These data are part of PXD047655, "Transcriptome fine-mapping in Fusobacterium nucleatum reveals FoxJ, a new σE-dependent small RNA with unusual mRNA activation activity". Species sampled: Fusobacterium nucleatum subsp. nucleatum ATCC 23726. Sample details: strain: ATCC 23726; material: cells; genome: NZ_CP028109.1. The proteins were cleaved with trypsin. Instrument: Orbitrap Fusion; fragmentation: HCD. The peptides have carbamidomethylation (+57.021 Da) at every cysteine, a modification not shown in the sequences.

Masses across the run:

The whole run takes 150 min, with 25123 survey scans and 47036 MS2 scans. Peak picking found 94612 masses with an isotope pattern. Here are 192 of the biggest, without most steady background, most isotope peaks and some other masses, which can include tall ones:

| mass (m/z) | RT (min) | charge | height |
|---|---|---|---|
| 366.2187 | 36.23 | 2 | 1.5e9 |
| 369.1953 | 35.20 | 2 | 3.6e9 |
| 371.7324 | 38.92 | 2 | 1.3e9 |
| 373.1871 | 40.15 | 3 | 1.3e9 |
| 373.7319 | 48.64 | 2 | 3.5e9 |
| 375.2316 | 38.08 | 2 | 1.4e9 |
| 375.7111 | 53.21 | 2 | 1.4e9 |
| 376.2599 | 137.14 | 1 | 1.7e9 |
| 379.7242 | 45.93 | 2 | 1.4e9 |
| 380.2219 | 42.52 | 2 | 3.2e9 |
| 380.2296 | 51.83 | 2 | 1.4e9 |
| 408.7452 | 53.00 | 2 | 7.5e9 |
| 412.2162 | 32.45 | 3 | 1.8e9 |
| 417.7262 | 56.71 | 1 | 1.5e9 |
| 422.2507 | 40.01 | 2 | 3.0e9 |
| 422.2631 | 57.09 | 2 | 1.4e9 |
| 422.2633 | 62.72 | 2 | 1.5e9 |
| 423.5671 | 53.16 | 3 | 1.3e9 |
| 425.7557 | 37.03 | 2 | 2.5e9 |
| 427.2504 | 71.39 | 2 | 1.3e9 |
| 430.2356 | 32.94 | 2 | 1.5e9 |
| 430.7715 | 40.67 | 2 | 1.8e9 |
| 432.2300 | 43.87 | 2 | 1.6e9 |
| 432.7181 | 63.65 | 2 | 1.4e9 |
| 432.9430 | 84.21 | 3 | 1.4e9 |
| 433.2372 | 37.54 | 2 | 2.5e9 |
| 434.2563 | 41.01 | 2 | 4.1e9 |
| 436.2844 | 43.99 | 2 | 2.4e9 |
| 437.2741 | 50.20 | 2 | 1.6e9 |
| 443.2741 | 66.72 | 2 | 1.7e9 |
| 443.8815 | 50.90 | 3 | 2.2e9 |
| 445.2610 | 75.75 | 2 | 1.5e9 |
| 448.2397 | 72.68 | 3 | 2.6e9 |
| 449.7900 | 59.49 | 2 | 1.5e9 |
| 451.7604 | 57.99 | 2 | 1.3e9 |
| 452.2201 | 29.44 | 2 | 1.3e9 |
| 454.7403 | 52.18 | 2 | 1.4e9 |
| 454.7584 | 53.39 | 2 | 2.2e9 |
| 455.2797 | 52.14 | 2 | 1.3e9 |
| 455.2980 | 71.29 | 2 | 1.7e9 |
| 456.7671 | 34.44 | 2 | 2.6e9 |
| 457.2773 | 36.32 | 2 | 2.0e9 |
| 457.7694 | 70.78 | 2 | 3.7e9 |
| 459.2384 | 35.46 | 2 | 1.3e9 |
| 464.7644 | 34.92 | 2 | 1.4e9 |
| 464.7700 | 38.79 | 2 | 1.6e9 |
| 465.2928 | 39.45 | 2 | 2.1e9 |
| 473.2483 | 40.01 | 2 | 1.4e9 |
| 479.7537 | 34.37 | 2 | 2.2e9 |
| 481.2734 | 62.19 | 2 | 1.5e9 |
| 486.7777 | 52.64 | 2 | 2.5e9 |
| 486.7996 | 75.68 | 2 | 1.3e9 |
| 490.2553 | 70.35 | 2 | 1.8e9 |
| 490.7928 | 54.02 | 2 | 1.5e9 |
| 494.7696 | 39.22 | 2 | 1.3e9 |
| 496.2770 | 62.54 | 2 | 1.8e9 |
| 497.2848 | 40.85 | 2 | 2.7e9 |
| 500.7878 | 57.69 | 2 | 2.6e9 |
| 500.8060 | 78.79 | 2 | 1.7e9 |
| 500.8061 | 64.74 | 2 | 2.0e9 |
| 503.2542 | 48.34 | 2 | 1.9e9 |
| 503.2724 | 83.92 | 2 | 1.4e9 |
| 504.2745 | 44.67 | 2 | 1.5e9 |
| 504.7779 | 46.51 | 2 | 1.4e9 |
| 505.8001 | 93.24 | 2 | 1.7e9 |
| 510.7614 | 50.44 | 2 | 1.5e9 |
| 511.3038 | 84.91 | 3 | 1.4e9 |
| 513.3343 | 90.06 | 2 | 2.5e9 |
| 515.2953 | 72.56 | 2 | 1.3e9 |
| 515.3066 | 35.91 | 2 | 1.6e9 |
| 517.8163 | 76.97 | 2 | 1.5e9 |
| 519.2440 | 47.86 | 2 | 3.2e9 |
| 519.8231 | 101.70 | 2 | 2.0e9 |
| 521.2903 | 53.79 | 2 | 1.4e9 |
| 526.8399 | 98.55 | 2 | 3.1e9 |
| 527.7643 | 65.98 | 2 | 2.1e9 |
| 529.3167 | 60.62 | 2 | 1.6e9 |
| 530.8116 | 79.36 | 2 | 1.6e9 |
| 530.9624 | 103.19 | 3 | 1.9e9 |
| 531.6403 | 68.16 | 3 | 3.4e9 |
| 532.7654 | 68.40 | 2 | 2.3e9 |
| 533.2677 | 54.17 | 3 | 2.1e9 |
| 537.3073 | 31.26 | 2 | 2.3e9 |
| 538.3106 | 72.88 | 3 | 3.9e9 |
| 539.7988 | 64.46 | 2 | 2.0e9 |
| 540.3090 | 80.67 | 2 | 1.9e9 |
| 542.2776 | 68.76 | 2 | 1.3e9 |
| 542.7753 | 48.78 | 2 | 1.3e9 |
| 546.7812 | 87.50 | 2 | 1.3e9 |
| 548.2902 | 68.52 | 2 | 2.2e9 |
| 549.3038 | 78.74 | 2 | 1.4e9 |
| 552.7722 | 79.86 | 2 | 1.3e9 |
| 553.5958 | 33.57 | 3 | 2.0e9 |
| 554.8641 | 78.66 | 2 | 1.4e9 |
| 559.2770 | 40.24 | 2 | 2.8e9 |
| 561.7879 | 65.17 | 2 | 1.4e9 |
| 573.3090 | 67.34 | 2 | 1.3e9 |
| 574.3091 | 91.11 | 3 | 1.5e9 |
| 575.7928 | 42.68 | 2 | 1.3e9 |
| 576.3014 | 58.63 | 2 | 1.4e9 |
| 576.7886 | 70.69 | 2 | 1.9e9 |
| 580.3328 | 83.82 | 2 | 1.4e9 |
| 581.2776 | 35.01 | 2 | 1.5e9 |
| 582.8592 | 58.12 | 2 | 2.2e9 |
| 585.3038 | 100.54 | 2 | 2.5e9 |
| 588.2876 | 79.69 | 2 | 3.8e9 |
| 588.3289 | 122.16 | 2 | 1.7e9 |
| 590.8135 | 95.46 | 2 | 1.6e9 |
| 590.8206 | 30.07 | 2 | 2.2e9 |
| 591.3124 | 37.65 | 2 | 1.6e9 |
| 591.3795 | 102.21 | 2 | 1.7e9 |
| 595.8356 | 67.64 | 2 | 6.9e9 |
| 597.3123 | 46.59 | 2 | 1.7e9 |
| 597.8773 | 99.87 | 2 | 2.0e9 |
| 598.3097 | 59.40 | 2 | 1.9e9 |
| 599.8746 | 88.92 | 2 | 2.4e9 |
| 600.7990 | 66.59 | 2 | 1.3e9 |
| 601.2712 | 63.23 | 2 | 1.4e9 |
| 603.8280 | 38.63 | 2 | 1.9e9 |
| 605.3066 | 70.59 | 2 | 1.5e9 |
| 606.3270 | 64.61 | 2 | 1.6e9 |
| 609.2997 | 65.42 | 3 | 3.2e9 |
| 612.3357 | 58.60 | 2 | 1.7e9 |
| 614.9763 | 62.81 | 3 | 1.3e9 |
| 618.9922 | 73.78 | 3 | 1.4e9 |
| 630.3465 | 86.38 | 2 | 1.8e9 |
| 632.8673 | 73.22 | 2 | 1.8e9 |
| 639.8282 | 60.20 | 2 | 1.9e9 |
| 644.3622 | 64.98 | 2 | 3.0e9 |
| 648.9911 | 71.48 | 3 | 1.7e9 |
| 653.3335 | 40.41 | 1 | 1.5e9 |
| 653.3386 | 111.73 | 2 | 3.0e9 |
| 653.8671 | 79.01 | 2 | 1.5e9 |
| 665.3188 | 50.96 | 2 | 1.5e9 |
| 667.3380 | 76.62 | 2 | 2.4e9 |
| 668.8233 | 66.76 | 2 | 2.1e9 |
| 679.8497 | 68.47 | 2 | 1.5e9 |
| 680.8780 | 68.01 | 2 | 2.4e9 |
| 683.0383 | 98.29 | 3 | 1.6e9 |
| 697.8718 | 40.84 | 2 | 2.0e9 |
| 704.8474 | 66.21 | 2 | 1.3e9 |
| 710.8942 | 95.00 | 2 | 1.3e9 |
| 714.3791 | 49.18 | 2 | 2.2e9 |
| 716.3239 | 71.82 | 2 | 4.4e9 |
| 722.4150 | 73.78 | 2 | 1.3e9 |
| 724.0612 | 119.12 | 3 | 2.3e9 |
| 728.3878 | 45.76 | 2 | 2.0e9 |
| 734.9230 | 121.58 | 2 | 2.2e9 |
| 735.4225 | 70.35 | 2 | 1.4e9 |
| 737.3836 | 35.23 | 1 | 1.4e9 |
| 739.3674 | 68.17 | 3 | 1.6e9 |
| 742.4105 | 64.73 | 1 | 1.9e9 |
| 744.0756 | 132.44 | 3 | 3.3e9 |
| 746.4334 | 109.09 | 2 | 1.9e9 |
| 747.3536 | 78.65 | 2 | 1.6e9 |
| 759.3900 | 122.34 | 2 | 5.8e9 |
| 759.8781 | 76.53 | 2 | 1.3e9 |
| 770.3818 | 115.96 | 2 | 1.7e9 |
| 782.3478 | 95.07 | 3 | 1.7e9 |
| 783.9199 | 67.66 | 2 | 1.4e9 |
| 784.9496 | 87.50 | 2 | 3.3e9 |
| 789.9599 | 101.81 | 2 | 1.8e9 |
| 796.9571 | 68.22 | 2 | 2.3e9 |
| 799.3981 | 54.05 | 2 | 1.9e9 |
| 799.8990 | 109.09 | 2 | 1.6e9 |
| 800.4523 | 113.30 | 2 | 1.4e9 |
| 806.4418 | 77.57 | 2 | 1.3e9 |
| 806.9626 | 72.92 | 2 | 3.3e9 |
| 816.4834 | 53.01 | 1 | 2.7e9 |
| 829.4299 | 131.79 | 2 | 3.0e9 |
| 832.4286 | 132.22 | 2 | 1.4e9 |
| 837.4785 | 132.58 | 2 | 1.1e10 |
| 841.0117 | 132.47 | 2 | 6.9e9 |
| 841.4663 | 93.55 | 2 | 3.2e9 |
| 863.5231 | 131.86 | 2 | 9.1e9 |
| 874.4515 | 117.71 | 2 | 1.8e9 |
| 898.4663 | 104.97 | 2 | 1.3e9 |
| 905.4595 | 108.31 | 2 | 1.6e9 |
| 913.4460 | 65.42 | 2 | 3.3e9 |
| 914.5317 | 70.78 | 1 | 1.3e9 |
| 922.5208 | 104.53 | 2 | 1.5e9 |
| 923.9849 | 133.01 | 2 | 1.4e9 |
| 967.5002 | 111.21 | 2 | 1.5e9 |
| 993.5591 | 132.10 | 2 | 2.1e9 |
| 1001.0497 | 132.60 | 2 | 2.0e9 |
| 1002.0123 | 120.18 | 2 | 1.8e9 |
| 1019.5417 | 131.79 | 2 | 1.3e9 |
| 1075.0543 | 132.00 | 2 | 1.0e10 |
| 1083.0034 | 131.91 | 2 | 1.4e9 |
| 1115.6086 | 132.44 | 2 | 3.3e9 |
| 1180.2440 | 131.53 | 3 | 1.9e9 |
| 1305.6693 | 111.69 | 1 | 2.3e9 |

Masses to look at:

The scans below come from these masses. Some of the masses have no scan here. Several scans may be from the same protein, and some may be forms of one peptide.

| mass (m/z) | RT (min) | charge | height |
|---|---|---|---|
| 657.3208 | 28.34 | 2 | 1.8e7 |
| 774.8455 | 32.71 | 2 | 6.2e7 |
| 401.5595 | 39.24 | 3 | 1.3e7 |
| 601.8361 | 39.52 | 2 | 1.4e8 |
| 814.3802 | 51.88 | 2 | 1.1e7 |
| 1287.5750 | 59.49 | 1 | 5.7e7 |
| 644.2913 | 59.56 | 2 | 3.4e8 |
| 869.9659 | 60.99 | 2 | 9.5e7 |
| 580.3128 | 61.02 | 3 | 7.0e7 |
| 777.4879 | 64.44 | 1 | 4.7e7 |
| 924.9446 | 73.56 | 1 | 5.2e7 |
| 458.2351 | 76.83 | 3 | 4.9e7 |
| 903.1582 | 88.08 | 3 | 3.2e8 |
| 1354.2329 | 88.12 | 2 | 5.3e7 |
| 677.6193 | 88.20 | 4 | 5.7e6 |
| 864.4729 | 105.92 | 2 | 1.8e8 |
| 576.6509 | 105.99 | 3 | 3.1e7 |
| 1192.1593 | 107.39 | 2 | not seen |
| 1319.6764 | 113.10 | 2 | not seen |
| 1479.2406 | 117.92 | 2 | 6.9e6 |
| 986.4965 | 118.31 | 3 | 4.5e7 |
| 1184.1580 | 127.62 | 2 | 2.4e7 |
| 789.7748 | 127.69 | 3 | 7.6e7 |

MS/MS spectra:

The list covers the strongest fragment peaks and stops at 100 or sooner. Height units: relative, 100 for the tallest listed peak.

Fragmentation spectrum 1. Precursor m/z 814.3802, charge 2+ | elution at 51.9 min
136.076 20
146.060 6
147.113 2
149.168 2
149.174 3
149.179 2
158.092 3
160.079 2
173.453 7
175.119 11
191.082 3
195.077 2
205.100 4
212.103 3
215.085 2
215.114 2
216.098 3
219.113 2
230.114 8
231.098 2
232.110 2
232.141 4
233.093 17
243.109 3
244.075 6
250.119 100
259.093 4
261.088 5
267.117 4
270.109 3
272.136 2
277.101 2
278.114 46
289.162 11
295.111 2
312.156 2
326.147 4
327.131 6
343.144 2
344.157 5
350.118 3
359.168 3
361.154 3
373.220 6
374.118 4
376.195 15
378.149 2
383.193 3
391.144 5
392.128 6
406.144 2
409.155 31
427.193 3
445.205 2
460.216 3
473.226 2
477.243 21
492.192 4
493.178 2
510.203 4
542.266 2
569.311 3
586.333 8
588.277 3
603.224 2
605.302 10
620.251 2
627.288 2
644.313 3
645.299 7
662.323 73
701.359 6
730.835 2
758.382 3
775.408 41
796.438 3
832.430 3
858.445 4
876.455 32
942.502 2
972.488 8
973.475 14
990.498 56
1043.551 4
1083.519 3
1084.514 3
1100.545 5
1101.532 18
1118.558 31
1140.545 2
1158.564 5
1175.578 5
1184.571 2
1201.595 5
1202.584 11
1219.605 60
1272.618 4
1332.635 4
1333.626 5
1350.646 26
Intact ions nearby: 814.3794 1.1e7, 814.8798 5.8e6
Marked peaks: 136.076 imm Y | 158.092 y1-NH3 | 175.119 y1 | 212.103 int. TQ-H2O | 215.114 y2-NH3 | 216.098 int. NT | 230.114 int. TQ | 232.141 y2 | 243.109 int. QN | 250.119 a2 | 261.088 b2-NH3 | 267.117 int. YM-CO | 272.136 y3-NH3 | 278.114 b2 | 289.162 y3 | 295.111 int. YM | 326.147 int. TQN-H2O | 343.144 int. MTQ-H2O | 344.157 int. TQN | 359.168 y4-NH3 | 361.154 int. MTQ | 376.195 y4 | 391.144 b3-H2O | 392.128 b3-NH3 | 409.155 b3 | 445.205 int. TQNT | 460.216 y5-NH3 | 477.243 y5 | 492.192 b4-H2O | 493.178 b4-NH3 | 510.203 b4 | 588.277 y6-NH3 | 605.302 y6 | 620.251 b5-H2O | 644.313 y7-H2O | 645.299 y7-NH3 | 662.323 y7 | 758.382 y8-NH3 | 775.408 y8 | 858.445 y9-H2O | 876.455 y9 | 972.488 y10-H2O | 973.475 y10-NH3 | 990.498 y10 | 1100.545 y11-H2O | 1101.532 y11-NH3 | 1118.558 y11 | 1201.595 y12-H2O | 1202.584 y12-NH3 | 1219.605 y12 | 1332.635 y13-H2O | 1333.626 y13-NH3 | 1350.646 y13
Ranked matches:
1) NYMTQNTLGQTSGGR [99%]
From: Autotransporter beta-domain protein (HMPREF0397_1283, D5RDJ8)

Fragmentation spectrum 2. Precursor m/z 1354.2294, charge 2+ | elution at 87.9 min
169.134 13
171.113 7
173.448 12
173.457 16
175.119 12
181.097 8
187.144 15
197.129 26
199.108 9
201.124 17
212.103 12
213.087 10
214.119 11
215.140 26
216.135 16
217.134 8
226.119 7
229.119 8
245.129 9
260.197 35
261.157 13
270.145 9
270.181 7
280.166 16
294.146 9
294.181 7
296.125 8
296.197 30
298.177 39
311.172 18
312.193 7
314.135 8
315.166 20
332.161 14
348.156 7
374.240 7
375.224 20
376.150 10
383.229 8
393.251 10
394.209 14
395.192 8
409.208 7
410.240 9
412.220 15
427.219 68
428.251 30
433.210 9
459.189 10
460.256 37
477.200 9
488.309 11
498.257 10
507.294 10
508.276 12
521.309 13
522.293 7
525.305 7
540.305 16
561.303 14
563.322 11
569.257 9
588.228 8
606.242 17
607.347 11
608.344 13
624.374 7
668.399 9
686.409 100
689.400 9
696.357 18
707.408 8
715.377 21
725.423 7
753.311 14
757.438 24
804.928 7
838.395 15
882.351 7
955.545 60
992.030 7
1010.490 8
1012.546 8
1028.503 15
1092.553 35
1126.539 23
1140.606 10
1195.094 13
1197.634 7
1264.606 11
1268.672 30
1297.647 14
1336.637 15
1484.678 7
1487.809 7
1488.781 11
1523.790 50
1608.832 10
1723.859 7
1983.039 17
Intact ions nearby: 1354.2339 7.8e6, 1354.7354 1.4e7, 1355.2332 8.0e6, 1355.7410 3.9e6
Marked peaks: 187.144 a2 | 197.129 b2-H2O | 215.140 b2 | 260.197 y2 | 270.145 int. PTA | 280.166 int. PVT-H2O | 294.181 int. PTI-H2O | 296.125 int. PSE-H2O | 296.197 b3-H2O | 298.177 int. PVT | 311.172 int. VNP | 312.193 int. PTI | 314.135 int. PSE | 315.166 int. TVN | 332.161 int. PFS | 375.224 y3 | 383.229 int. APTI | 410.240 b4-H2O | 412.220 int. TVNP | 427.219 int. PTID | 428.251 b4 | 433.210 int. TPFS | 460.256 int. PFSK | 488.309 y4 | 507.294 b5-H2O | 508.276 b5-NH3 | 525.305 b5 | 540.305 int. PTIDI | 569.257 int. PSAPSE | 607.347 b6-NH3 | 624.374 b6 | 668.399 y6-H2O | 686.409 y6 | 707.408 b7-H2O | 725.423 b7 | 757.438 y7 | 955.545 y9 | 992.030 y19 2+ | 1140.606 y22 2+ | 1197.634 y23 2+ | 1268.672 y12 | 1523.790 y15 | 1983.039 y19
Ranked matches:
1) ITVNPVTPFSKPSAPSEPTAPTIDIK [99%]
From: Autotransporter beta-domain protein (HMPREF0397_1283, D5RDJ8)

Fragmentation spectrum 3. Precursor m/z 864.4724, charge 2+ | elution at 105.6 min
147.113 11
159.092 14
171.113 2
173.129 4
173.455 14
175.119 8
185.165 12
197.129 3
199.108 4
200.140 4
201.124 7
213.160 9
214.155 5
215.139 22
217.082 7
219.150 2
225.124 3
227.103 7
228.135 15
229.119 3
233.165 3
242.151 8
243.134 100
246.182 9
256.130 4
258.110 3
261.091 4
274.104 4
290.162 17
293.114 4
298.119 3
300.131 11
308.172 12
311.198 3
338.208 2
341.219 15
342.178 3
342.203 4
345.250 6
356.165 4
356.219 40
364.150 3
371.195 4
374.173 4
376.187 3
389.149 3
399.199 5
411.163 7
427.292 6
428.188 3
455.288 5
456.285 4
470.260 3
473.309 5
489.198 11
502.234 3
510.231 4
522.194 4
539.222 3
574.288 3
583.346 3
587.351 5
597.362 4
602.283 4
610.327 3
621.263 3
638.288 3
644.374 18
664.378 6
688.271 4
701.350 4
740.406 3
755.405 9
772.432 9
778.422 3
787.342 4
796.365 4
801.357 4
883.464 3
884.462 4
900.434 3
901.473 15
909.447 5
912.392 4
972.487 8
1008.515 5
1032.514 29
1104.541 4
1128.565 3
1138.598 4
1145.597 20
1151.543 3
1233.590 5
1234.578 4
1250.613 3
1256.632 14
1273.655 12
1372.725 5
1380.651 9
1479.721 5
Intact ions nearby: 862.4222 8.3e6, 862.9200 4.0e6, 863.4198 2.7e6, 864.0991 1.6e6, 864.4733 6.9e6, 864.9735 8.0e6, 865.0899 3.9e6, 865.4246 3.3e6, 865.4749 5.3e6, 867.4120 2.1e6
Marked peaks: 147.113 y1 | 185.165 int. LV-CO | 200.140 int. VQ-CO | 213.160 int. LV | 214.155 int. QL-CO | 215.139 a2 | 225.124 b2-H2O | 228.135 int. VQ | 242.151 int. QL | 243.134 b2 | 246.182 y2 | 258.110 int. EQ | 261.091 int. ME | 300.131 int. QGN | 338.208 b3-H2O | 341.219 int. LVQ | 342.178 int. NQV | 342.203 int. ELV | 345.250 y3 | 356.165 int. LME-H2O | 356.219 b3 | 374.173 int. LME | 389.149 int. MEQ | 399.199 int. GNQV | 427.292 a4 | 428.188 int. QGNQ | 455.288 b4 | 456.285 y4-NH3 | 470.260 int. ELVQ | 473.309 y4 | 502.234 int. QLME | 583.346 b5 | 587.351 y5 | 644.374 y6 | 755.405 y7-NH3 | 772.432 y7 | 883.464 y8-H2O | 901.473 y8 | 1032.514 y9 | 1128.565 y10-NH3 | 1145.597 y10 | 1256.632 y11-NH3 | 1273.655 y11 | 1372.725 y12
Ranked matches:
1) LELVQLMEQGNQVVK [99%]
From: Autotransporter beta-domain protein (HMPREF0397_1283, D5RDJ8)

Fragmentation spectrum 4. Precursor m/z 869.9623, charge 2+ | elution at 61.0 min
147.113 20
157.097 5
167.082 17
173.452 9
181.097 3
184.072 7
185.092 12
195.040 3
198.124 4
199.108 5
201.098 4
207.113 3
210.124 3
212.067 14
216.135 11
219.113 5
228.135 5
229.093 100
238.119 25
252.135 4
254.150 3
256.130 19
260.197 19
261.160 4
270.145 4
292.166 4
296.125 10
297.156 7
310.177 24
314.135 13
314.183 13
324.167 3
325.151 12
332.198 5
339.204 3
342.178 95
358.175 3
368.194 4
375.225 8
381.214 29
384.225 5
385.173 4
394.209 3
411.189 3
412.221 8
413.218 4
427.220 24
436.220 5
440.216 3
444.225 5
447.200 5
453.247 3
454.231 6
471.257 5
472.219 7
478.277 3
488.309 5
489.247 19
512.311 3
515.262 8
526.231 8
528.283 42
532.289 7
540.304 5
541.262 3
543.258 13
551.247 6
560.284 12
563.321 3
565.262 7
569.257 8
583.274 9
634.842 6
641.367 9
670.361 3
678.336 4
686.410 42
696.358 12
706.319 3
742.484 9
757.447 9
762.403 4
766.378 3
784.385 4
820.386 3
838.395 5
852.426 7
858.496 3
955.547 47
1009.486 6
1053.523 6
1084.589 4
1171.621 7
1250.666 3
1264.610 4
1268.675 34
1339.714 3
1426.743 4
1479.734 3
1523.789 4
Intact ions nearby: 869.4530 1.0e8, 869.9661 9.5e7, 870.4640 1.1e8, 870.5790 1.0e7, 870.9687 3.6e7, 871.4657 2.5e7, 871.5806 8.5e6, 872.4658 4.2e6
Compared with scan 2, this peptide measures about 968.53 Da lighter. The peaks in common include scan 2's y2, y3, y4, y6, y7, y9, y12 and y15.
Marked peaks: 147.113 y1 | 198.124 b2-H2O | 199.108 b2-NH3 | 216.135 b2 | 238.119 int. PSA-H2O | 252.135 int. PTA-H2O | 256.130 int. PSA | 260.197 y2 | 270.145 int. PTA | 296.125 int. PSE-H2O | 314.135 int. PSE | 375.225 y3 | 384.225 int. KPSA | 385.173 int. APSE | 411.189 int. PSEP | 427.220 int. PTID | 440.216 int. PSAPS | 453.247 b5-H2O | 454.231 b5-NH3 | 471.257 b5 | 478.277 y9 2+ | 488.309 y4 | 540.304 int. PTIDI | 569.257 int. PSAPSE | 583.274 int. PSEPTA | 634.842 y12 2+ | 670.361 y13 2+ | 686.410 y6 | 757.447 y7 | 762.403 y15 2+ | 766.378 b8-H2O | 784.385 b8 | 858.496 y8 | 955.547 y9 | 1053.523 b11 | 1084.589 y10 | 1171.621 y11 | 1250.666 y12-H2O | 1268.675 y12 | 1339.714 y13 | 1426.743 y14 | 1479.734 b15 | 1523.789 y15
Ranked matches:
1) SKPSAPSEPTAPTIDIK [99%]
From: Autotransporter beta-domain protein (HMPREF0397_1283, D5RDJ8)

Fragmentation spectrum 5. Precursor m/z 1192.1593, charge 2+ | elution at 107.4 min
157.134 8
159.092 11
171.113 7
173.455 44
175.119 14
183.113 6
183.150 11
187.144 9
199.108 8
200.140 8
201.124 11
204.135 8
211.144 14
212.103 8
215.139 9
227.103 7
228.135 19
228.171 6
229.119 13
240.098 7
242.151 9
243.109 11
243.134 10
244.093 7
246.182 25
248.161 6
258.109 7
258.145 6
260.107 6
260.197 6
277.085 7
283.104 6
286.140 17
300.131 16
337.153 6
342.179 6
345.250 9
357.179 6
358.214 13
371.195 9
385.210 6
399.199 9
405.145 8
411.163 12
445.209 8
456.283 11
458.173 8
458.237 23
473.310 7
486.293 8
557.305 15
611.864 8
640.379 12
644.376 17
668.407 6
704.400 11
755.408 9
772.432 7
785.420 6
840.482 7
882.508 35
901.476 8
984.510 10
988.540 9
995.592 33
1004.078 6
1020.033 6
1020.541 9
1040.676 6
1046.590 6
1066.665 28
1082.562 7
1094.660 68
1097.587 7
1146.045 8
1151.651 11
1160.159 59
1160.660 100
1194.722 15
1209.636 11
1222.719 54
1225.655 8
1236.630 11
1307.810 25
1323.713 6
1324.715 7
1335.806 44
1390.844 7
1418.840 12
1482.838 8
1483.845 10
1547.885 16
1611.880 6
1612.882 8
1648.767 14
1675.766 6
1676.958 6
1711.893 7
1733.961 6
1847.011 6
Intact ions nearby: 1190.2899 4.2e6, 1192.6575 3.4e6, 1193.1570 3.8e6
Compared with scan 3, this peptide measures about 655.37 Da heavier. Recurring here: that scan's y2, y3, y4, y6, y7 and y8.
Marked peaks: 157.134 a2 | 228.171 y2-H2O | 246.182 y2 | 300.131 int. QGN | 342.179 int. NQV | 345.250 y3 | 371.195 b4 | 399.199 int. GNQV | 405.145 int. M(ox)EQ | 456.283 y4-NH3 | 473.310 y4 | 611.864 b11 2+ | 640.379 b6 | 644.376 y6 | 668.407 b12 2+ | 755.408 y7-NH3 | 772.432 y7 | 882.508 b8 | 901.476 y8 | 984.510 y9-CH4SO | 995.592 b9 | 1020.033 b18 2+ | 1020.541 b18 2+ 13C | 1066.665 a10 | 1094.660 b10 | 1160.159 p-CH4SO 2+ | 1160.660 p-CH4SO 2+ 13C | 1194.722 a11 | 1222.719 b11 | 1225.655 y11-CH4SO | 1307.810 a12 | 1335.806 b12 | 1418.840 b13-CH4SO | 1482.838 b13 | 1483.845 b13 13C | 1547.885 b14-CH4SO | 1611.880 b14 | 1612.882 b14 13C | 1847.011 b17-CH4SO
Ranked matches:
1) ALEGLRLELVQLM(ox)EQGNQVVK [98%]
From: Autotransporter beta-domain protein (HMPREF0397_1283, D5RDJ8)

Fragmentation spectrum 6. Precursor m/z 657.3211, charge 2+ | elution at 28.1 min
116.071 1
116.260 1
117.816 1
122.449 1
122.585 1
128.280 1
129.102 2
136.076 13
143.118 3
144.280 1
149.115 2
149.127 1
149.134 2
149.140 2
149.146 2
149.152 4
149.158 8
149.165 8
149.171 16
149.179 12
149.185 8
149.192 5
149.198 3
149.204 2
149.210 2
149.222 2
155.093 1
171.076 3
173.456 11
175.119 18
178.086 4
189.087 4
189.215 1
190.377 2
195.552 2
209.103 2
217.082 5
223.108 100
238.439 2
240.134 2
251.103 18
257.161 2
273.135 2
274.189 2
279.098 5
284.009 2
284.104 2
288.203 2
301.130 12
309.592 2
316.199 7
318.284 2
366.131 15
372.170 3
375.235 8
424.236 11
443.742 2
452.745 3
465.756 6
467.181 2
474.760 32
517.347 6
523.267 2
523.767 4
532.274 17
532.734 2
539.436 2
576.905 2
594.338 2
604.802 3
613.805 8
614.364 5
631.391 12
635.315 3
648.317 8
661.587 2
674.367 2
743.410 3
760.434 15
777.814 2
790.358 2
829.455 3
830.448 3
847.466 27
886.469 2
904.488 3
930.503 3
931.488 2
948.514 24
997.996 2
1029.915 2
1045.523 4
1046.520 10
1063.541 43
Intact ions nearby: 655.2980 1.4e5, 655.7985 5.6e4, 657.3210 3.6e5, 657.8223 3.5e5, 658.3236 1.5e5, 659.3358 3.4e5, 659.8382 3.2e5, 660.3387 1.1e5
Marked peaks: 136.076 imm Y | 171.076 int. TS-H2O | 175.119 y1 | 189.087 int. TS | 217.082 int. DT | 223.108 a2 | 251.103 b2 | 257.161 y2-NH3 | 274.189 y2 | 279.098 int. YD | 316.199 y5 2+ | 366.131 b3 | 375.235 y3 | 424.236 y7 2+ | 465.756 y8-H2O 2+ | 467.181 b4 | 474.760 y8 2+ | 517.347 y4 | 523.267 y9-H2O 2+ | 532.274 y9 2+ | 604.802 y10-H2O 2+ | 613.805 y10 2+ | 614.364 y5-NH3 | 631.391 y5 | 648.317 p-H2O 2+ | 743.410 y6-NH3 | 760.434 y6 | 829.455 y7-H2O | 847.466 y7 | 930.503 y8-H2O | 931.488 y8-NH3 | 948.514 y8 | 1045.523 y9-H2O | 1046.520 y9-NH3 | 1063.541 y9
Ranked matches:
1) SYDTSENK(me)TVR [90%]
From: Autotransporter beta-domain protein (HMPREF0397_1283, D5RDJ8)

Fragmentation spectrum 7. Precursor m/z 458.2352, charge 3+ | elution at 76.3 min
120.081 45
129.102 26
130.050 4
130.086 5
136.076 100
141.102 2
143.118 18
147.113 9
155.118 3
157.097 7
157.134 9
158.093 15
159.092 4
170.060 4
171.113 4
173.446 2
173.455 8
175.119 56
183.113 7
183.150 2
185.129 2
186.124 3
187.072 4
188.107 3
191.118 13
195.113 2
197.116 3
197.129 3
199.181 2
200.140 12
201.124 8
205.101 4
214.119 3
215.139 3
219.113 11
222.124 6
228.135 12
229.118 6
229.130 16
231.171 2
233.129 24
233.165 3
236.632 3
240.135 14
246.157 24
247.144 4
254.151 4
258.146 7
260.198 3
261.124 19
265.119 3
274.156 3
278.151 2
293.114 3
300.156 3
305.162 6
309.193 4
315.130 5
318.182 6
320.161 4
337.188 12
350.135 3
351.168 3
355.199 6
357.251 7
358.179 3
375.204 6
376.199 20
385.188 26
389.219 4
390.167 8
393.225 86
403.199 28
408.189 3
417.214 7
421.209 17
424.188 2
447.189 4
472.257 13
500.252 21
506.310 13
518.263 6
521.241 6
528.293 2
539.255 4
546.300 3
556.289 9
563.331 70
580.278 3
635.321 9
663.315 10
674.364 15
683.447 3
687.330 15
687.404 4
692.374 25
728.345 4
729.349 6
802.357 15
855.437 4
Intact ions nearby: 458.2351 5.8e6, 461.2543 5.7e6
Marked peaks: 120.081 imm F | 136.076 imm Y | 143.118 int. GI-CO | 158.093 y1-NH3 | 171.113 int. GI | 175.119 y1 | 187.072 int. EG | 191.118 int. FA-CO | 197.116 y3 2+ | 219.113 int. FA | 229.130 y2-NH3 | 233.129 int. YP-CO | 240.135 b2-H2O | 246.157 y2 | 258.146 b2 | 261.124 int. YP | 265.119 int. YE-CO | 293.114 int. YE | 300.156 int. EGI | 318.182 int. GIF | 350.135 int. YEG | 376.199 y3-NH3 | 389.219 int. KYP | 390.167 int. PYE | 393.225 y3 | 403.199 b3-H2O | 421.209 b3 | 424.188 int. YPY | 447.189 int. PYEG | 500.252 b4-H2O | 506.310 y4 | 518.263 b4 | 546.300 y5-NH3 | 563.331 y5 | 663.315 b5-H2O | 674.364 y6-H2O | 692.374 y6 | 855.437 y7
Ranked matches:
1) EKYPYEGIFAR [99%]
From: Autotransporter beta-domain protein (HMPREF0397_1283, D5RDJ8)

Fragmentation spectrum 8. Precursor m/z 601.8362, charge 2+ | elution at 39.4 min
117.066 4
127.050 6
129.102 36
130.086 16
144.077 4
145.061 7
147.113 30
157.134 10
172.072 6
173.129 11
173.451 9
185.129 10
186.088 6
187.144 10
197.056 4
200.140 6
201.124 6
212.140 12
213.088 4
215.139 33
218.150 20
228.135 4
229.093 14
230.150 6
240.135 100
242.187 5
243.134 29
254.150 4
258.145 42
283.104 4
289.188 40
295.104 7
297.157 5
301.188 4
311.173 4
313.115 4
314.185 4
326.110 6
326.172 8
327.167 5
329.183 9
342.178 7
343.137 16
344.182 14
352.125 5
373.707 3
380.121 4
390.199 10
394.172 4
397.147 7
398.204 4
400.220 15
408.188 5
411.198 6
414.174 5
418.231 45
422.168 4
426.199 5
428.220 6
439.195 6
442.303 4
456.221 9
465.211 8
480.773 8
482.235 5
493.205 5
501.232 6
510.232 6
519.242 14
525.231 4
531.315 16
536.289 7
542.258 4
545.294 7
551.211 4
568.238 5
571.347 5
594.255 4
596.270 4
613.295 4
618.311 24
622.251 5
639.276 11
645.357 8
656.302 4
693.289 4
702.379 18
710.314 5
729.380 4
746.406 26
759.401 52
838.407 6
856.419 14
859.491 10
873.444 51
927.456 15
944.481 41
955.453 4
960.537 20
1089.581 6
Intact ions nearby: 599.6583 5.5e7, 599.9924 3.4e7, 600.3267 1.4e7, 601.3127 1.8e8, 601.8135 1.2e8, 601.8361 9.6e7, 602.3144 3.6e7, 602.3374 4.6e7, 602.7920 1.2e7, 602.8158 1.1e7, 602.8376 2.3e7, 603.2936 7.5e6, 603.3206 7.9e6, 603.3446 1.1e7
Marked peaks: 129.102 y1-H2O | 130.086 y1-NH3 | 147.113 y1 | 215.139 a2 | 243.134 b2 | 258.145 y2-H2O | 326.172 b3-H2O | 344.182 b3 | 373.707 y6 2+ | 390.199 y3 | 442.303 int. TLKV | 480.773 y8 2+ | 501.232 y4-H2O | 519.242 y4 | 536.289 y9-H2O 2+ | 545.294 y9 2+ | 618.311 y5 | 729.380 y6-NH3 | 746.406 y6 | 859.491 y7 | 960.537 y8 | 1089.581 y9
Ranked matches:
1) IETLKVENEK [99%]
From: Autotransporter beta-domain protein (HMPREF0397_1283, D5RDJ8)
Probable second peptide in the scan: GSIANGGNIEAAK (2+, m/z 601.31): 145.061 b2 | 218.150 y2 | 289.188 y3 | 329.183 b4 | 418.231 y4 | 531.315 y5 | 645.357 y6 | 702.379 y7 | 759.401 y8 | 873.444 y9 | 944.481 y10

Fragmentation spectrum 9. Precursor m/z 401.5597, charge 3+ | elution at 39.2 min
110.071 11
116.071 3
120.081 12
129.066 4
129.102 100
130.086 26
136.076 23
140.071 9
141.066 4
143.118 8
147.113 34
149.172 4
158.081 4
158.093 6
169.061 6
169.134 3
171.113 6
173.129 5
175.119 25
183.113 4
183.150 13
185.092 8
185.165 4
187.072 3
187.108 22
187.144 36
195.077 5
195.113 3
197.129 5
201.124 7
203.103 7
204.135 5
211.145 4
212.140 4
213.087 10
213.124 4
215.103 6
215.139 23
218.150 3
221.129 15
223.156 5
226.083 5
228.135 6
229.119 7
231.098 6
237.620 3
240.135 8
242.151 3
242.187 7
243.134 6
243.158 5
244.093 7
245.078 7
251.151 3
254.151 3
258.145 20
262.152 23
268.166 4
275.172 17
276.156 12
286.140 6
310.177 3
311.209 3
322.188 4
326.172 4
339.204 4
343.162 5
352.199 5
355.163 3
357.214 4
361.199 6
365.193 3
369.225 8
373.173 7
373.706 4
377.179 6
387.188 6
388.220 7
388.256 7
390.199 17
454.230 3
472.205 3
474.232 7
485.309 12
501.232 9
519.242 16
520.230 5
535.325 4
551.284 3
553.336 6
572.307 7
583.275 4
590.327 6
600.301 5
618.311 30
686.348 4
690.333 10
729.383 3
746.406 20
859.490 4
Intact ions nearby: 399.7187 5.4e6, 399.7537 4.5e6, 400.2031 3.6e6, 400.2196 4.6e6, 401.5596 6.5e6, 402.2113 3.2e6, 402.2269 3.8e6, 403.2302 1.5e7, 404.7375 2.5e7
The same neutral mass as scan 8, at another charge and at about the same time. The peaks in common include that scan's b2, y1, y3, y4, y5, y6, y6 2+ and y7.
Marked peaks: 129.102 y1-H2O | 130.086 y1-NH3 | 147.113 y1 | 215.139 a2 | 243.134 b2 | 258.145 y2-H2O | 276.156 y2 | 326.172 b3-H2O | 339.204 int. KVE-H2O | 343.162 int. VEN | 357.214 int. KVE | 365.193 y6-NH3 2+ | 373.173 y3-NH3 | 373.706 y6 2+ | 390.199 y3 | 472.205 int. VENE | 501.232 y4-H2O | 519.242 y4 | 600.301 y5-H2O | 618.311 y5 | 729.383 y6-NH3 | 746.406 y6 | 859.490 y7
Ranked matches:
1) IETLKVENEK [99%]
From: Autotransporter beta-domain protein (HMPREF0397_1283, D5RDJ8)

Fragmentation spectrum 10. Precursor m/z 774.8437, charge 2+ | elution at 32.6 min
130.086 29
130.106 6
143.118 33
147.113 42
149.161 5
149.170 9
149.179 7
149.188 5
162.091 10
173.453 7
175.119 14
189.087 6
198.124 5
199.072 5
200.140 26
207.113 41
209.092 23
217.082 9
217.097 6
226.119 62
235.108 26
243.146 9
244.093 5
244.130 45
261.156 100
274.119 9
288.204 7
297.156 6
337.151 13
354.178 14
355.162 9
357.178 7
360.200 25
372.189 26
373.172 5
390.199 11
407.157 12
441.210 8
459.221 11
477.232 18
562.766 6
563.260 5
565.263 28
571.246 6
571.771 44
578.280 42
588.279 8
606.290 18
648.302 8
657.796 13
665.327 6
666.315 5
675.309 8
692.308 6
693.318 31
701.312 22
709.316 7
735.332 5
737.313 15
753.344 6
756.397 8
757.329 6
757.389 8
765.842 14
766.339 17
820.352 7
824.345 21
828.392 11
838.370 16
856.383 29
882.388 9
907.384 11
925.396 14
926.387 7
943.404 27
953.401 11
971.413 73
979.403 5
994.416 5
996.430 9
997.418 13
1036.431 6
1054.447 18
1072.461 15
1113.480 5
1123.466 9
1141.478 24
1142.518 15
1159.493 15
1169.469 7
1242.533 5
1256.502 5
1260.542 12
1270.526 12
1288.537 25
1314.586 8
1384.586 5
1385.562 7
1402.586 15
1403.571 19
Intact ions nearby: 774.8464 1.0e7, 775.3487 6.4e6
Marked peaks: 130.086 y1-NH3 | 147.113 y1 | 189.087 int. TS | 199.072 int. DT-H2O | 200.140 int. GK(me) | 207.113 a2 | 217.082 int. DT | 217.097 b2-H2O | 235.108 b2 | 243.146 y2-H2O | 244.093 int. EN | 244.130 y2-NH3 | 261.156 y2 | 274.119 b3-H2O | 372.189 y3-H2O | 373.172 y3-NH3 | 390.199 y3 | 407.157 b4 | 459.221 y4-H2O | 477.232 y4 | 562.766 y10-H2O 2+ | 563.260 y10-NH3 2+ | 571.246 b11-H2O 2+ | 571.771 y10 2+ | 578.280 y5 | 588.279 b6-H2O | 606.290 b6 | 657.796 y12 2+ | 665.327 a7 | 675.309 b7-H2O | 692.308 y13-H2O 2+ | 693.318 b7 | 701.312 y13 2+ | 765.842 p-H2O 2+ | 766.339 p-NH3 2+ | 828.392 a8 | 838.370 b8-H2O | 856.383 b8 | 925.396 y8-H2O | 943.404 y8 | 953.401 b9-H2O | 971.413 b9 | 1054.447 b10-H2O | 1072.461 b10 | 1141.478 b11-H2O | 1159.493 b11 | 1260.542 a12 | 1270.526 b12-H2O | 1288.537 b12 | 1314.586 y12 | 1385.562 b13-NH3 | 1402.586 b13
Ranked matches:
1) FSGDGK(me)SYDTSENK [90%]
From: Autotransporter beta-domain protein (HMPREF0397_1283, D5RDJ8)

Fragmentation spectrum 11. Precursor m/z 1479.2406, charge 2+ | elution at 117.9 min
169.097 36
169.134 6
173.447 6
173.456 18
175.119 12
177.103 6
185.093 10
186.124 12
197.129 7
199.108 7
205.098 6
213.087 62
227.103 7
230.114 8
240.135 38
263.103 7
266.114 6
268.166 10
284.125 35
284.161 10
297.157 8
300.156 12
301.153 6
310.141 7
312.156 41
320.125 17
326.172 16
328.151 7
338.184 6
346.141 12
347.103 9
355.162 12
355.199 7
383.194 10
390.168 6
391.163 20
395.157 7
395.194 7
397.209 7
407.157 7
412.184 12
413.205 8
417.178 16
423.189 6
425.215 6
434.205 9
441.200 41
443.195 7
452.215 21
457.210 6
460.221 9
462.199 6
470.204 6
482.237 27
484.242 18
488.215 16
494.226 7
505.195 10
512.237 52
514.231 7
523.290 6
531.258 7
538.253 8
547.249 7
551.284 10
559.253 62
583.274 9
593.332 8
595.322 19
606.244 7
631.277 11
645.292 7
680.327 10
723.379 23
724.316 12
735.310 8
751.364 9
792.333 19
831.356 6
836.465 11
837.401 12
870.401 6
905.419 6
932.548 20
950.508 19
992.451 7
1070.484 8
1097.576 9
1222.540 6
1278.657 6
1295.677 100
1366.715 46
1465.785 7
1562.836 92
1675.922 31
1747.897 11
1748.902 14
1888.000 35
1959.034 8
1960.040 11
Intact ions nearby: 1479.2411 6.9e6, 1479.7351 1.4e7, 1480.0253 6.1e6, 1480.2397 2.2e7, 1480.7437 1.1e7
Marked peaks: 175.119 y1 | 177.103 a2 | 205.098 b2 | 240.135 int. PAA | 268.166 int. PVA | 284.125 int. DPA | 300.156 int. VEA | 312.156 int. PDV | 320.125 b3 | 326.172 int. PDL | 338.184 y2 | 355.162 int. DPAA | 383.194 int. APDV | 397.209 int. VEAP | 417.178 b4 | 425.215 y3 | 441.200 int. PDVE | 452.215 int. PAAPD | 460.221 a5 | 470.204 b5-H2O | 482.237 y4 | 488.215 b5 | 512.237 int. PDVEA | 531.258 a6 | 551.284 int. PAAPDV | 559.253 b6 | 593.332 int. PDLPVA | 595.322 y5 | 723.379 y6 | 836.465 y7 | 870.401 b9 | 950.508 y8 | 1070.484 b11 | 1097.576 y9 | 1278.657 y11-NH3 | 1295.677 y11 | 1366.715 y12 | 1465.785 y13 | 1562.836 y14 | 1675.922 y15 | 1888.000 y17 | 1959.034 y18 | 1960.040 y18 13C
Ranked matches:
1) GFDPAAPDVEAPDLPVAPTFNIQLGSYR [99%]
From: Autotransporter beta-domain protein (HMPREF0397_1283, D5RDJ8)
Probable second peptide in the scan: TPEYDQLFSGDPVWVTESIGGMNNDGK (2+, m/z 1478.67): 199.108 b2 | 328.151 b3 | 547.249 y5 | 606.244 b5 | 735.310 y7 | 792.333 y8 | 905.419 y9 | 992.451 y10 | 1222.540 y12

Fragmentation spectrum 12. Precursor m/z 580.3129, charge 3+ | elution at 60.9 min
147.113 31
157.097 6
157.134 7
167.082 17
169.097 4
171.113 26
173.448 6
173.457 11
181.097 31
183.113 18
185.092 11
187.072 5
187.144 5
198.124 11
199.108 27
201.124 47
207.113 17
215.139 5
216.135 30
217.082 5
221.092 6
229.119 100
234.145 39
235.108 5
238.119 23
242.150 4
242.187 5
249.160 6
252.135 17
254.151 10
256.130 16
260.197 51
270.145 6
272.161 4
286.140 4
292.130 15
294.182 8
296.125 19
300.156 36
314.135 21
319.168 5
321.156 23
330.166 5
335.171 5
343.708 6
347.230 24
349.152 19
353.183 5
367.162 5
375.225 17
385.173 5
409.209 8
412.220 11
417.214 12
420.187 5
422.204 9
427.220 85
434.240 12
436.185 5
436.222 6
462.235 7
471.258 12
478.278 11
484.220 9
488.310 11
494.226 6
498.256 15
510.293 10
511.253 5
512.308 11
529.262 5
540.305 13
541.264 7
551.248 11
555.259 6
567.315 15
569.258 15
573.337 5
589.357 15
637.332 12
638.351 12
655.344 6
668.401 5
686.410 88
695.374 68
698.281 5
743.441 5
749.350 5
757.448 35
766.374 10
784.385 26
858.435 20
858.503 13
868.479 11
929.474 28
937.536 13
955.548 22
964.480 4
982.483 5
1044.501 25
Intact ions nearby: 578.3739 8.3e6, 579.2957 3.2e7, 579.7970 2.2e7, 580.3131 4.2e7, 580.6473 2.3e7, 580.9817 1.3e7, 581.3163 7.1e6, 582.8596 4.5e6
The same neutral mass as scan 4, at another charge and at about the same time. Recurring here: scan 4's y2, y3, y4, y6, y7, y8, y9 and y9 2+.
Marked peaks: 147.113 y1 | 157.097 b3 2+ | 198.124 b2-H2O | 199.108 b2-NH3 | 216.135 b2 | 238.119 int. PSA-H2O | 242.187 y2-H2O | 252.135 int. PTA-H2O | 256.130 int. PSA | 260.197 y2 | 270.145 int. PTA | 296.125 int. PSE-H2O | 314.135 int. PSE | 319.168 b7-H2O 2+ | 330.166 int. TID | 343.708 y6 2+ | 353.183 int. PSAP | 375.225 y3 | 385.173 int. APSE | 427.220 int. PTID | 471.258 b5 | 478.278 y9 2+ | 488.310 y4 | 540.305 int. PTIDI | 569.258 int. PSAPSE | 589.357 y5 | 637.332 b7-H2O | 655.344 b7 | 668.401 y6-H2O | 686.410 y6 | 757.448 y7 | 766.374 b8-H2O | 784.385 b8 | 858.503 y8 | 937.536 y9-H2O | 955.548 y9 | 964.480 b10-H2O | 982.483 b10
Ranked matches:
1) SKPSAPSEPTAPTIDIK [99%]
From: Autotransporter beta-domain protein (HMPREF0397_1283, D5RDJ8)

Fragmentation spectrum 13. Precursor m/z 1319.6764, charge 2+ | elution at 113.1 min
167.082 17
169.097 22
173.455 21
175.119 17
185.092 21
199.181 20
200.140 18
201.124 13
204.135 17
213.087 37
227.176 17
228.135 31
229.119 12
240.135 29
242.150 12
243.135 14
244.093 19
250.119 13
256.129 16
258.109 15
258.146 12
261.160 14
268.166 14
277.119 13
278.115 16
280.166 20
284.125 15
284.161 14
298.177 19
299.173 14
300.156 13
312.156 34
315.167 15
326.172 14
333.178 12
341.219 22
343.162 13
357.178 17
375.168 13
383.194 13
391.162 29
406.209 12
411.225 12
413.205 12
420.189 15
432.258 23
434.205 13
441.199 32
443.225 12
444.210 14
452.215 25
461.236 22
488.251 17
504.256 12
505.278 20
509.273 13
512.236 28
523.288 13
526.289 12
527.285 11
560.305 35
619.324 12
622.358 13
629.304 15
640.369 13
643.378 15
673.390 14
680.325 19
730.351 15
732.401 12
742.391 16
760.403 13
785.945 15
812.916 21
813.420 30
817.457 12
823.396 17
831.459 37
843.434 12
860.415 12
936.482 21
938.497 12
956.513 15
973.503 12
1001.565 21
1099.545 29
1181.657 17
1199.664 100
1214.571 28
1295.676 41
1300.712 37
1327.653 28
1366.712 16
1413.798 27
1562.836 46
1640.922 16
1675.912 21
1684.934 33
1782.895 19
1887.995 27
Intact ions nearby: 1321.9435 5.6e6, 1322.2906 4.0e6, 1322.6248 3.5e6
Against scan 11, this peptide measures about 319.13 Da lighter. Shared peaks include scan 11's y1, y11, y12, y14, y15 and y17.
Marked peaks: 169.097 b2 | 175.119 y1 | 240.135 b3 | 434.205 b5-H2O | 452.215 b5 | 680.325 b7 | 1295.676 y11 | 1366.712 y12 | 1562.836 y14 | 1675.912 y15 | 1887.995 y17
Ranked matches:
1) PAAPDVEAPDLPVAPTFNIQLGSYR [90%]
From: Autotransporter beta-domain protein (HMPREF0397_1283, D5RDJ8)

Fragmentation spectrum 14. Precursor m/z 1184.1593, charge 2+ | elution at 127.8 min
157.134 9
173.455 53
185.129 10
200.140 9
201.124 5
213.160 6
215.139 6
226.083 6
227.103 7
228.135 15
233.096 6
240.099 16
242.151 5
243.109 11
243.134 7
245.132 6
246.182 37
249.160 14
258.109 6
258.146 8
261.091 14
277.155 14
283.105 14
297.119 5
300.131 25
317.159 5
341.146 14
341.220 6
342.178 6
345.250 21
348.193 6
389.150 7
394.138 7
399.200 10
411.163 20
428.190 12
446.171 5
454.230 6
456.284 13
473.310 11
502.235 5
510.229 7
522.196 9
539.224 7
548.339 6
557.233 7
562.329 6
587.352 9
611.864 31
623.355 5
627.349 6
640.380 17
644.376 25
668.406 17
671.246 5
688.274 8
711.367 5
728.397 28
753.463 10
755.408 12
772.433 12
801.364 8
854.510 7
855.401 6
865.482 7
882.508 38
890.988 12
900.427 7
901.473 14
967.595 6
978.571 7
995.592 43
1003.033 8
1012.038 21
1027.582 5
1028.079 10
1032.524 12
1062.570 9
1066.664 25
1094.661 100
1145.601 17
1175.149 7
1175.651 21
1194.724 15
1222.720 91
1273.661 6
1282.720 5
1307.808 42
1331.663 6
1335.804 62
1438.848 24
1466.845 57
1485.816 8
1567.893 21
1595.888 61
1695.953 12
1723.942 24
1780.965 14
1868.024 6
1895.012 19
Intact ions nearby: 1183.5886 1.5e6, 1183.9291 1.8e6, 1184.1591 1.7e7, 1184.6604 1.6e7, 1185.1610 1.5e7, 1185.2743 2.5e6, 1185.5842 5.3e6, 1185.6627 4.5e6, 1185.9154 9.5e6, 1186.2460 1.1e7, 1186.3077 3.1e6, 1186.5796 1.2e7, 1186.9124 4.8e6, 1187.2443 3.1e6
Compared with scan 5, this peptide measures about 16.00 Da lighter. Recurring here: that scan's b12, b12 2+, y2, y3, y4, y6, y7 and y8. Shifted by that mass, divided by the ion's charge: scan 5's b13 to 1466.845, b14 to 1595.888, b18 2+ to 1012.038.
Marked peaks: 157.134 a2 | 185.129 b2 | 200.140 int. VQ-CO | 213.160 int. LV | 215.139 int. LE-CO | 228.135 int. VQ | 233.096 int. ME-CO | 240.099 int. EQ-H2O | 242.151 int. QL | 243.109 int. NQ | 243.134 int. LE | 245.132 int. LM | 246.182 y2 | 258.109 int. EQ | 261.091 int. ME | 300.131 int. QGN | 341.220 int. LVQ | 342.178 int. NQV | 345.250 y3 | 389.150 int. MEQ | 399.200 int. GNQV | 428.190 int. QGNQ | 446.171 int. MEQG | 456.284 y4-NH3 | 473.310 y4 | 502.235 int. QLME | 587.352 y5 | 611.864 b11 2+ | 623.355 b6-NH3 | 627.349 y6-NH3 | 640.380 b6 | 644.376 y6 | 668.406 b12 2+ | 753.463 b7 | 755.408 y7-NH3 | 772.433 y7 | 854.510 a8 | 865.482 b8-NH3 | 882.508 b8 | 890.988 b16 2+ | 901.473 y8 | 967.595 a9 | 978.571 b9-NH3 | 995.592 b9 | 1003.033 b18-H2O 2+ | 1012.038 b18 2+ | 1027.582 y18 2+ | 1028.079 y18 2+ 13C | 1032.524 y9 | 1066.664 a10 | 1094.661 b10 | 1145.601 y10 | 1175.149 p-H2O 2+ | 1175.651 p-NH3 2+ | 1194.724 a11 | 1222.720 b11 | 1273.661 y11 | 1307.808 a12 | 1335.804 b12 | 1438.848 a13 | 1466.845 b13 | 1485.816 y13 | 1567.893 a14 | 1595.888 b14 | 1695.953 a15 | 1723.942 b15 | 1780.965 b16 | 1895.012 b17
Ranked matches:
1) ALEGLRLELVQLMEQGNQVVK [99%]
From: Autotransporter beta-domain protein (HMPREF0397_1283, D5RDJ8)

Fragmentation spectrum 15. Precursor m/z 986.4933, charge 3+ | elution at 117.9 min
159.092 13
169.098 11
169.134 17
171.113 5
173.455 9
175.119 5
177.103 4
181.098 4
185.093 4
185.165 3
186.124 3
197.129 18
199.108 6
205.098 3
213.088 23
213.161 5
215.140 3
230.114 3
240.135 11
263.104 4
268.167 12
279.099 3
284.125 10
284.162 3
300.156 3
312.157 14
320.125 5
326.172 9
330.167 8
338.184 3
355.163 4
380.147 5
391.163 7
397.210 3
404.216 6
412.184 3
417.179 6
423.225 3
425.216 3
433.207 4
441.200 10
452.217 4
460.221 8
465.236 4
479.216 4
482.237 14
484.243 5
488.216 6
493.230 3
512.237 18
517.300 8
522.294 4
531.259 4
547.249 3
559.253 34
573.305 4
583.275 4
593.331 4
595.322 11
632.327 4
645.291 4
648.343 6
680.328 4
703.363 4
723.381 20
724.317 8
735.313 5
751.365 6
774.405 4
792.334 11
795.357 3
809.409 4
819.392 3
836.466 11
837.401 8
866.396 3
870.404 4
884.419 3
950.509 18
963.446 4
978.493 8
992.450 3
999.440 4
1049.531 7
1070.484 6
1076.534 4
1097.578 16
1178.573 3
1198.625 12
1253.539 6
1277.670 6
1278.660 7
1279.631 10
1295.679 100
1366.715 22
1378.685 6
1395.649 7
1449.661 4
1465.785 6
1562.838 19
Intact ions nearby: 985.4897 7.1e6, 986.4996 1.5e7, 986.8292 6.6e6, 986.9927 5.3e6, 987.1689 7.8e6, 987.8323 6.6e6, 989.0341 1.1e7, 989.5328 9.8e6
Same neutral mass as scan 11, at another charge and at about the same time. Shared peaks include scan 11's y6, y7, y8, y9, y11, y12, y13 and y14.
Marked peaks: 169.098 int. PA | 169.134 int. PV-CO | 171.113 int. VA | 175.119 y1 | 177.103 a2 | 185.093 int. DP-CO | 197.129 int. PV | 205.098 b2 | 213.088 int. DP | 240.135 int. PAA | 263.104 int. FD | 268.167 int. PVA | 284.125 int. DPA | 300.156 int. VEA | 312.157 int. PDV | 320.125 b3 | 326.172 int. PDL | 338.184 y2 | 355.163 int. DPAA | 397.210 int. VEAP | 417.179 b4 | 423.225 int. PDLP | 425.216 y3 | 441.200 int. PDVE | 452.217 int. PAAPD | 460.221 a5 | 482.237 y4 | 488.216 b5 | 512.237 int. PDVEA | 522.294 int. PDLPV | 531.259 a6 | 559.253 b6 | 573.305 int. PTFNI | 593.331 int. PDLPVA | 595.322 y5 | 648.343 y11 2+ | 723.381 y6 | 836.466 y7 | 870.404 b9 | 950.509 y8 | 999.440 b10 | 1070.484 b11 | 1097.578 y9 | 1198.625 y10 | 1277.670 y11-H2O | 1278.660 y11-NH3 | 1295.679 y11 | 1366.715 y12 | 1395.649 b14 | 1465.785 y13 | 1562.838 y14
Ranked matches:
1) GFDPAAPDVEAPDLPVAPTFNIQLGSYR [99%]
From: Autotransporter beta-domain protein (HMPREF0397_1283, D5RDJ8)
Probable second peptide in the scan: TPEYDQLFSGDPVWVTESIGGMNNDGK (3+, m/z 986.12): 199.108 b2 | 433.207 y4 | 547.249 y5 | 735.313 y7 | 792.334 y8 | 992.450 y10 | 1253.539 b11 | 1449.661 b13

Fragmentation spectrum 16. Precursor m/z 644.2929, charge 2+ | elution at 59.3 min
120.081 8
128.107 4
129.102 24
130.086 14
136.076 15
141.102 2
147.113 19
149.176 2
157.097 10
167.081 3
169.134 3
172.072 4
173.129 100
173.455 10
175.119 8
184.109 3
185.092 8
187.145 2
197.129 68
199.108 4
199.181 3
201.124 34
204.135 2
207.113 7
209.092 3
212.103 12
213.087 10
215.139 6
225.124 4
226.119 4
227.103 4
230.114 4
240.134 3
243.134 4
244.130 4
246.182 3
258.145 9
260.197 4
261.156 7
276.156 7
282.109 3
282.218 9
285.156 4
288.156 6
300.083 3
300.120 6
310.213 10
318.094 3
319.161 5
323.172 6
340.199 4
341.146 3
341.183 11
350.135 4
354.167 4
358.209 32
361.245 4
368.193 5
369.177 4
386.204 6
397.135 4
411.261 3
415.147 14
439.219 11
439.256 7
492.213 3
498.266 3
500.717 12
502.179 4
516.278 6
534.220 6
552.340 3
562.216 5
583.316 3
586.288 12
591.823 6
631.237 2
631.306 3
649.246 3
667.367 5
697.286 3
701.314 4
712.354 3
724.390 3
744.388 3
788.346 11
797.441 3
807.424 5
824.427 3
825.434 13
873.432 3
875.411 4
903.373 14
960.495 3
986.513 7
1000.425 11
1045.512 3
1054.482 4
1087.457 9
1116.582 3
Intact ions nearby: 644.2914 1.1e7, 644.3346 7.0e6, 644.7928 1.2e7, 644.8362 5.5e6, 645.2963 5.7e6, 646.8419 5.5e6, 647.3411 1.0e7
Marked peaks: 120.081 imm F | 129.102 y1-H2O | 130.086 y1-NH3 | 136.076 imm Y | 147.113 y1 | 173.129 a2 | 201.124 b2 | 258.145 y2-H2O | 276.156 y2 | 282.109 int. SPD-H2O | 288.156 b3 | 300.083 int. DSD-H2O | 300.120 int. SPD | 318.094 int. DSD | 350.135 int. SDF | 415.147 int. PDSD | 439.219 y3 | 500.717 y8 2+ | 562.216 int. PDSDF | 586.288 y4 | 701.314 y5 | 788.346 y6 | 903.373 y7 | 1000.425 y8 | 1087.457 y9
Ranked matches:
1) SISPDSDFYEK [99%]
From: Autotransporter beta-domain protein (HMPREF0397_1283, D5RDJ8)

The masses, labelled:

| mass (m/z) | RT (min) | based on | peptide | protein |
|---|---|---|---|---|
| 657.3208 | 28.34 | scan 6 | SYDTSENK(me)TVR | Autotransporter beta-domain protein (D5RDJ8) |
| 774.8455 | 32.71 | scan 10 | FSGDGK(me)SYDTSENK | Autotransporter beta-domain protein (D5RDJ8) |
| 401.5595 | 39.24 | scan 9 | IETLKVENEK | Autotransporter beta-domain protein (D5RDJ8) |
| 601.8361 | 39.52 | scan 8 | IETLKVENEK | Autotransporter beta-domain protein (D5RDJ8) |
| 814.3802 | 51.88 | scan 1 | NYMTQNTLGQTSGGR | Autotransporter beta-domain protein (D5RDJ8) |
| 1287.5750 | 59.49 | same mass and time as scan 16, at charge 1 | SISPDSDFYEK | Autotransporter beta-domain protein (D5RDJ8) |
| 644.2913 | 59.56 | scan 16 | SISPDSDFYEK | Autotransporter beta-domain protein (D5RDJ8) |
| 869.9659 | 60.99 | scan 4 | SKPSAPSEPTAPTIDIK | Autotransporter beta-domain protein (D5RDJ8) |
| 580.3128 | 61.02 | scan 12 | SKPSAPSEPTAPTIDIK | Autotransporter beta-domain protein (D5RDJ8) |
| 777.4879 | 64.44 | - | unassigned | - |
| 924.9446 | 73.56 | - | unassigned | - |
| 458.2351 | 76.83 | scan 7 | EKYPYEGIFAR | Autotransporter beta-domain protein (D5RDJ8) |
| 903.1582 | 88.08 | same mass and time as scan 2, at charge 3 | ITVNPVTPFSKPSAPSEPTAPTIDIK | Autotransporter beta-domain protein (D5RDJ8) |
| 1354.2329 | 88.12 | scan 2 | ITVNPVTPFSKPSAPSEPTAPTIDIK | Autotransporter beta-domain protein (D5RDJ8) |
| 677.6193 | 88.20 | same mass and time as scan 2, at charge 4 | ITVNPVTPFSKPSAPSEPTAPTIDIK | Autotransporter beta-domain protein (D5RDJ8) |
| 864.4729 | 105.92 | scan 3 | LELVQLMEQGNQVVK | Autotransporter beta-domain protein (D5RDJ8) |
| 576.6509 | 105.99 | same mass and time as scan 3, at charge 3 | LELVQLMEQGNQVVK | Autotransporter beta-domain protein (D5RDJ8) |
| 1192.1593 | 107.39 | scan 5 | ALEGLRLELVQLM(ox)EQGNQVVK | Autotransporter beta-domain protein (D5RDJ8) |
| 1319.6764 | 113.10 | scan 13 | PAAPDVEAPDLPVAPTFNIQLGSYR | Autotransporter beta-domain protein (D5RDJ8) |
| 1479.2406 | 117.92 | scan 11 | GFDPAAPDVEAPDLPVAPTFNIQLGSYR | Autotransporter beta-domain protein (D5RDJ8) |
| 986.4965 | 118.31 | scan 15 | GFDPAAPDVEAPDLPVAPTFNIQLGSYR | Autotransporter beta-domain protein (D5RDJ8) |
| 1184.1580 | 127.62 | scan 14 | ALEGLRLELVQLMEQGNQVVK | Autotransporter beta-domain protein (D5RDJ8) |
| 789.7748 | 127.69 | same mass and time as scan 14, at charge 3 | ALEGLRLELVQLMEQGNQVVK | Autotransporter beta-domain protein (D5RDJ8) |

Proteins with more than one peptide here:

- Scans 1, 2, 3, 4, 5, 6, 7, 8, 9, 10, 11, 12, 13, 14, 15 and 16: 12 peptides of Autotransporter beta-domain protein (HMPREF0397_1283, D5RDJ8). These scans cover residues 61-91, 120-130, 138-148 and 214-299 of its 2368 residues.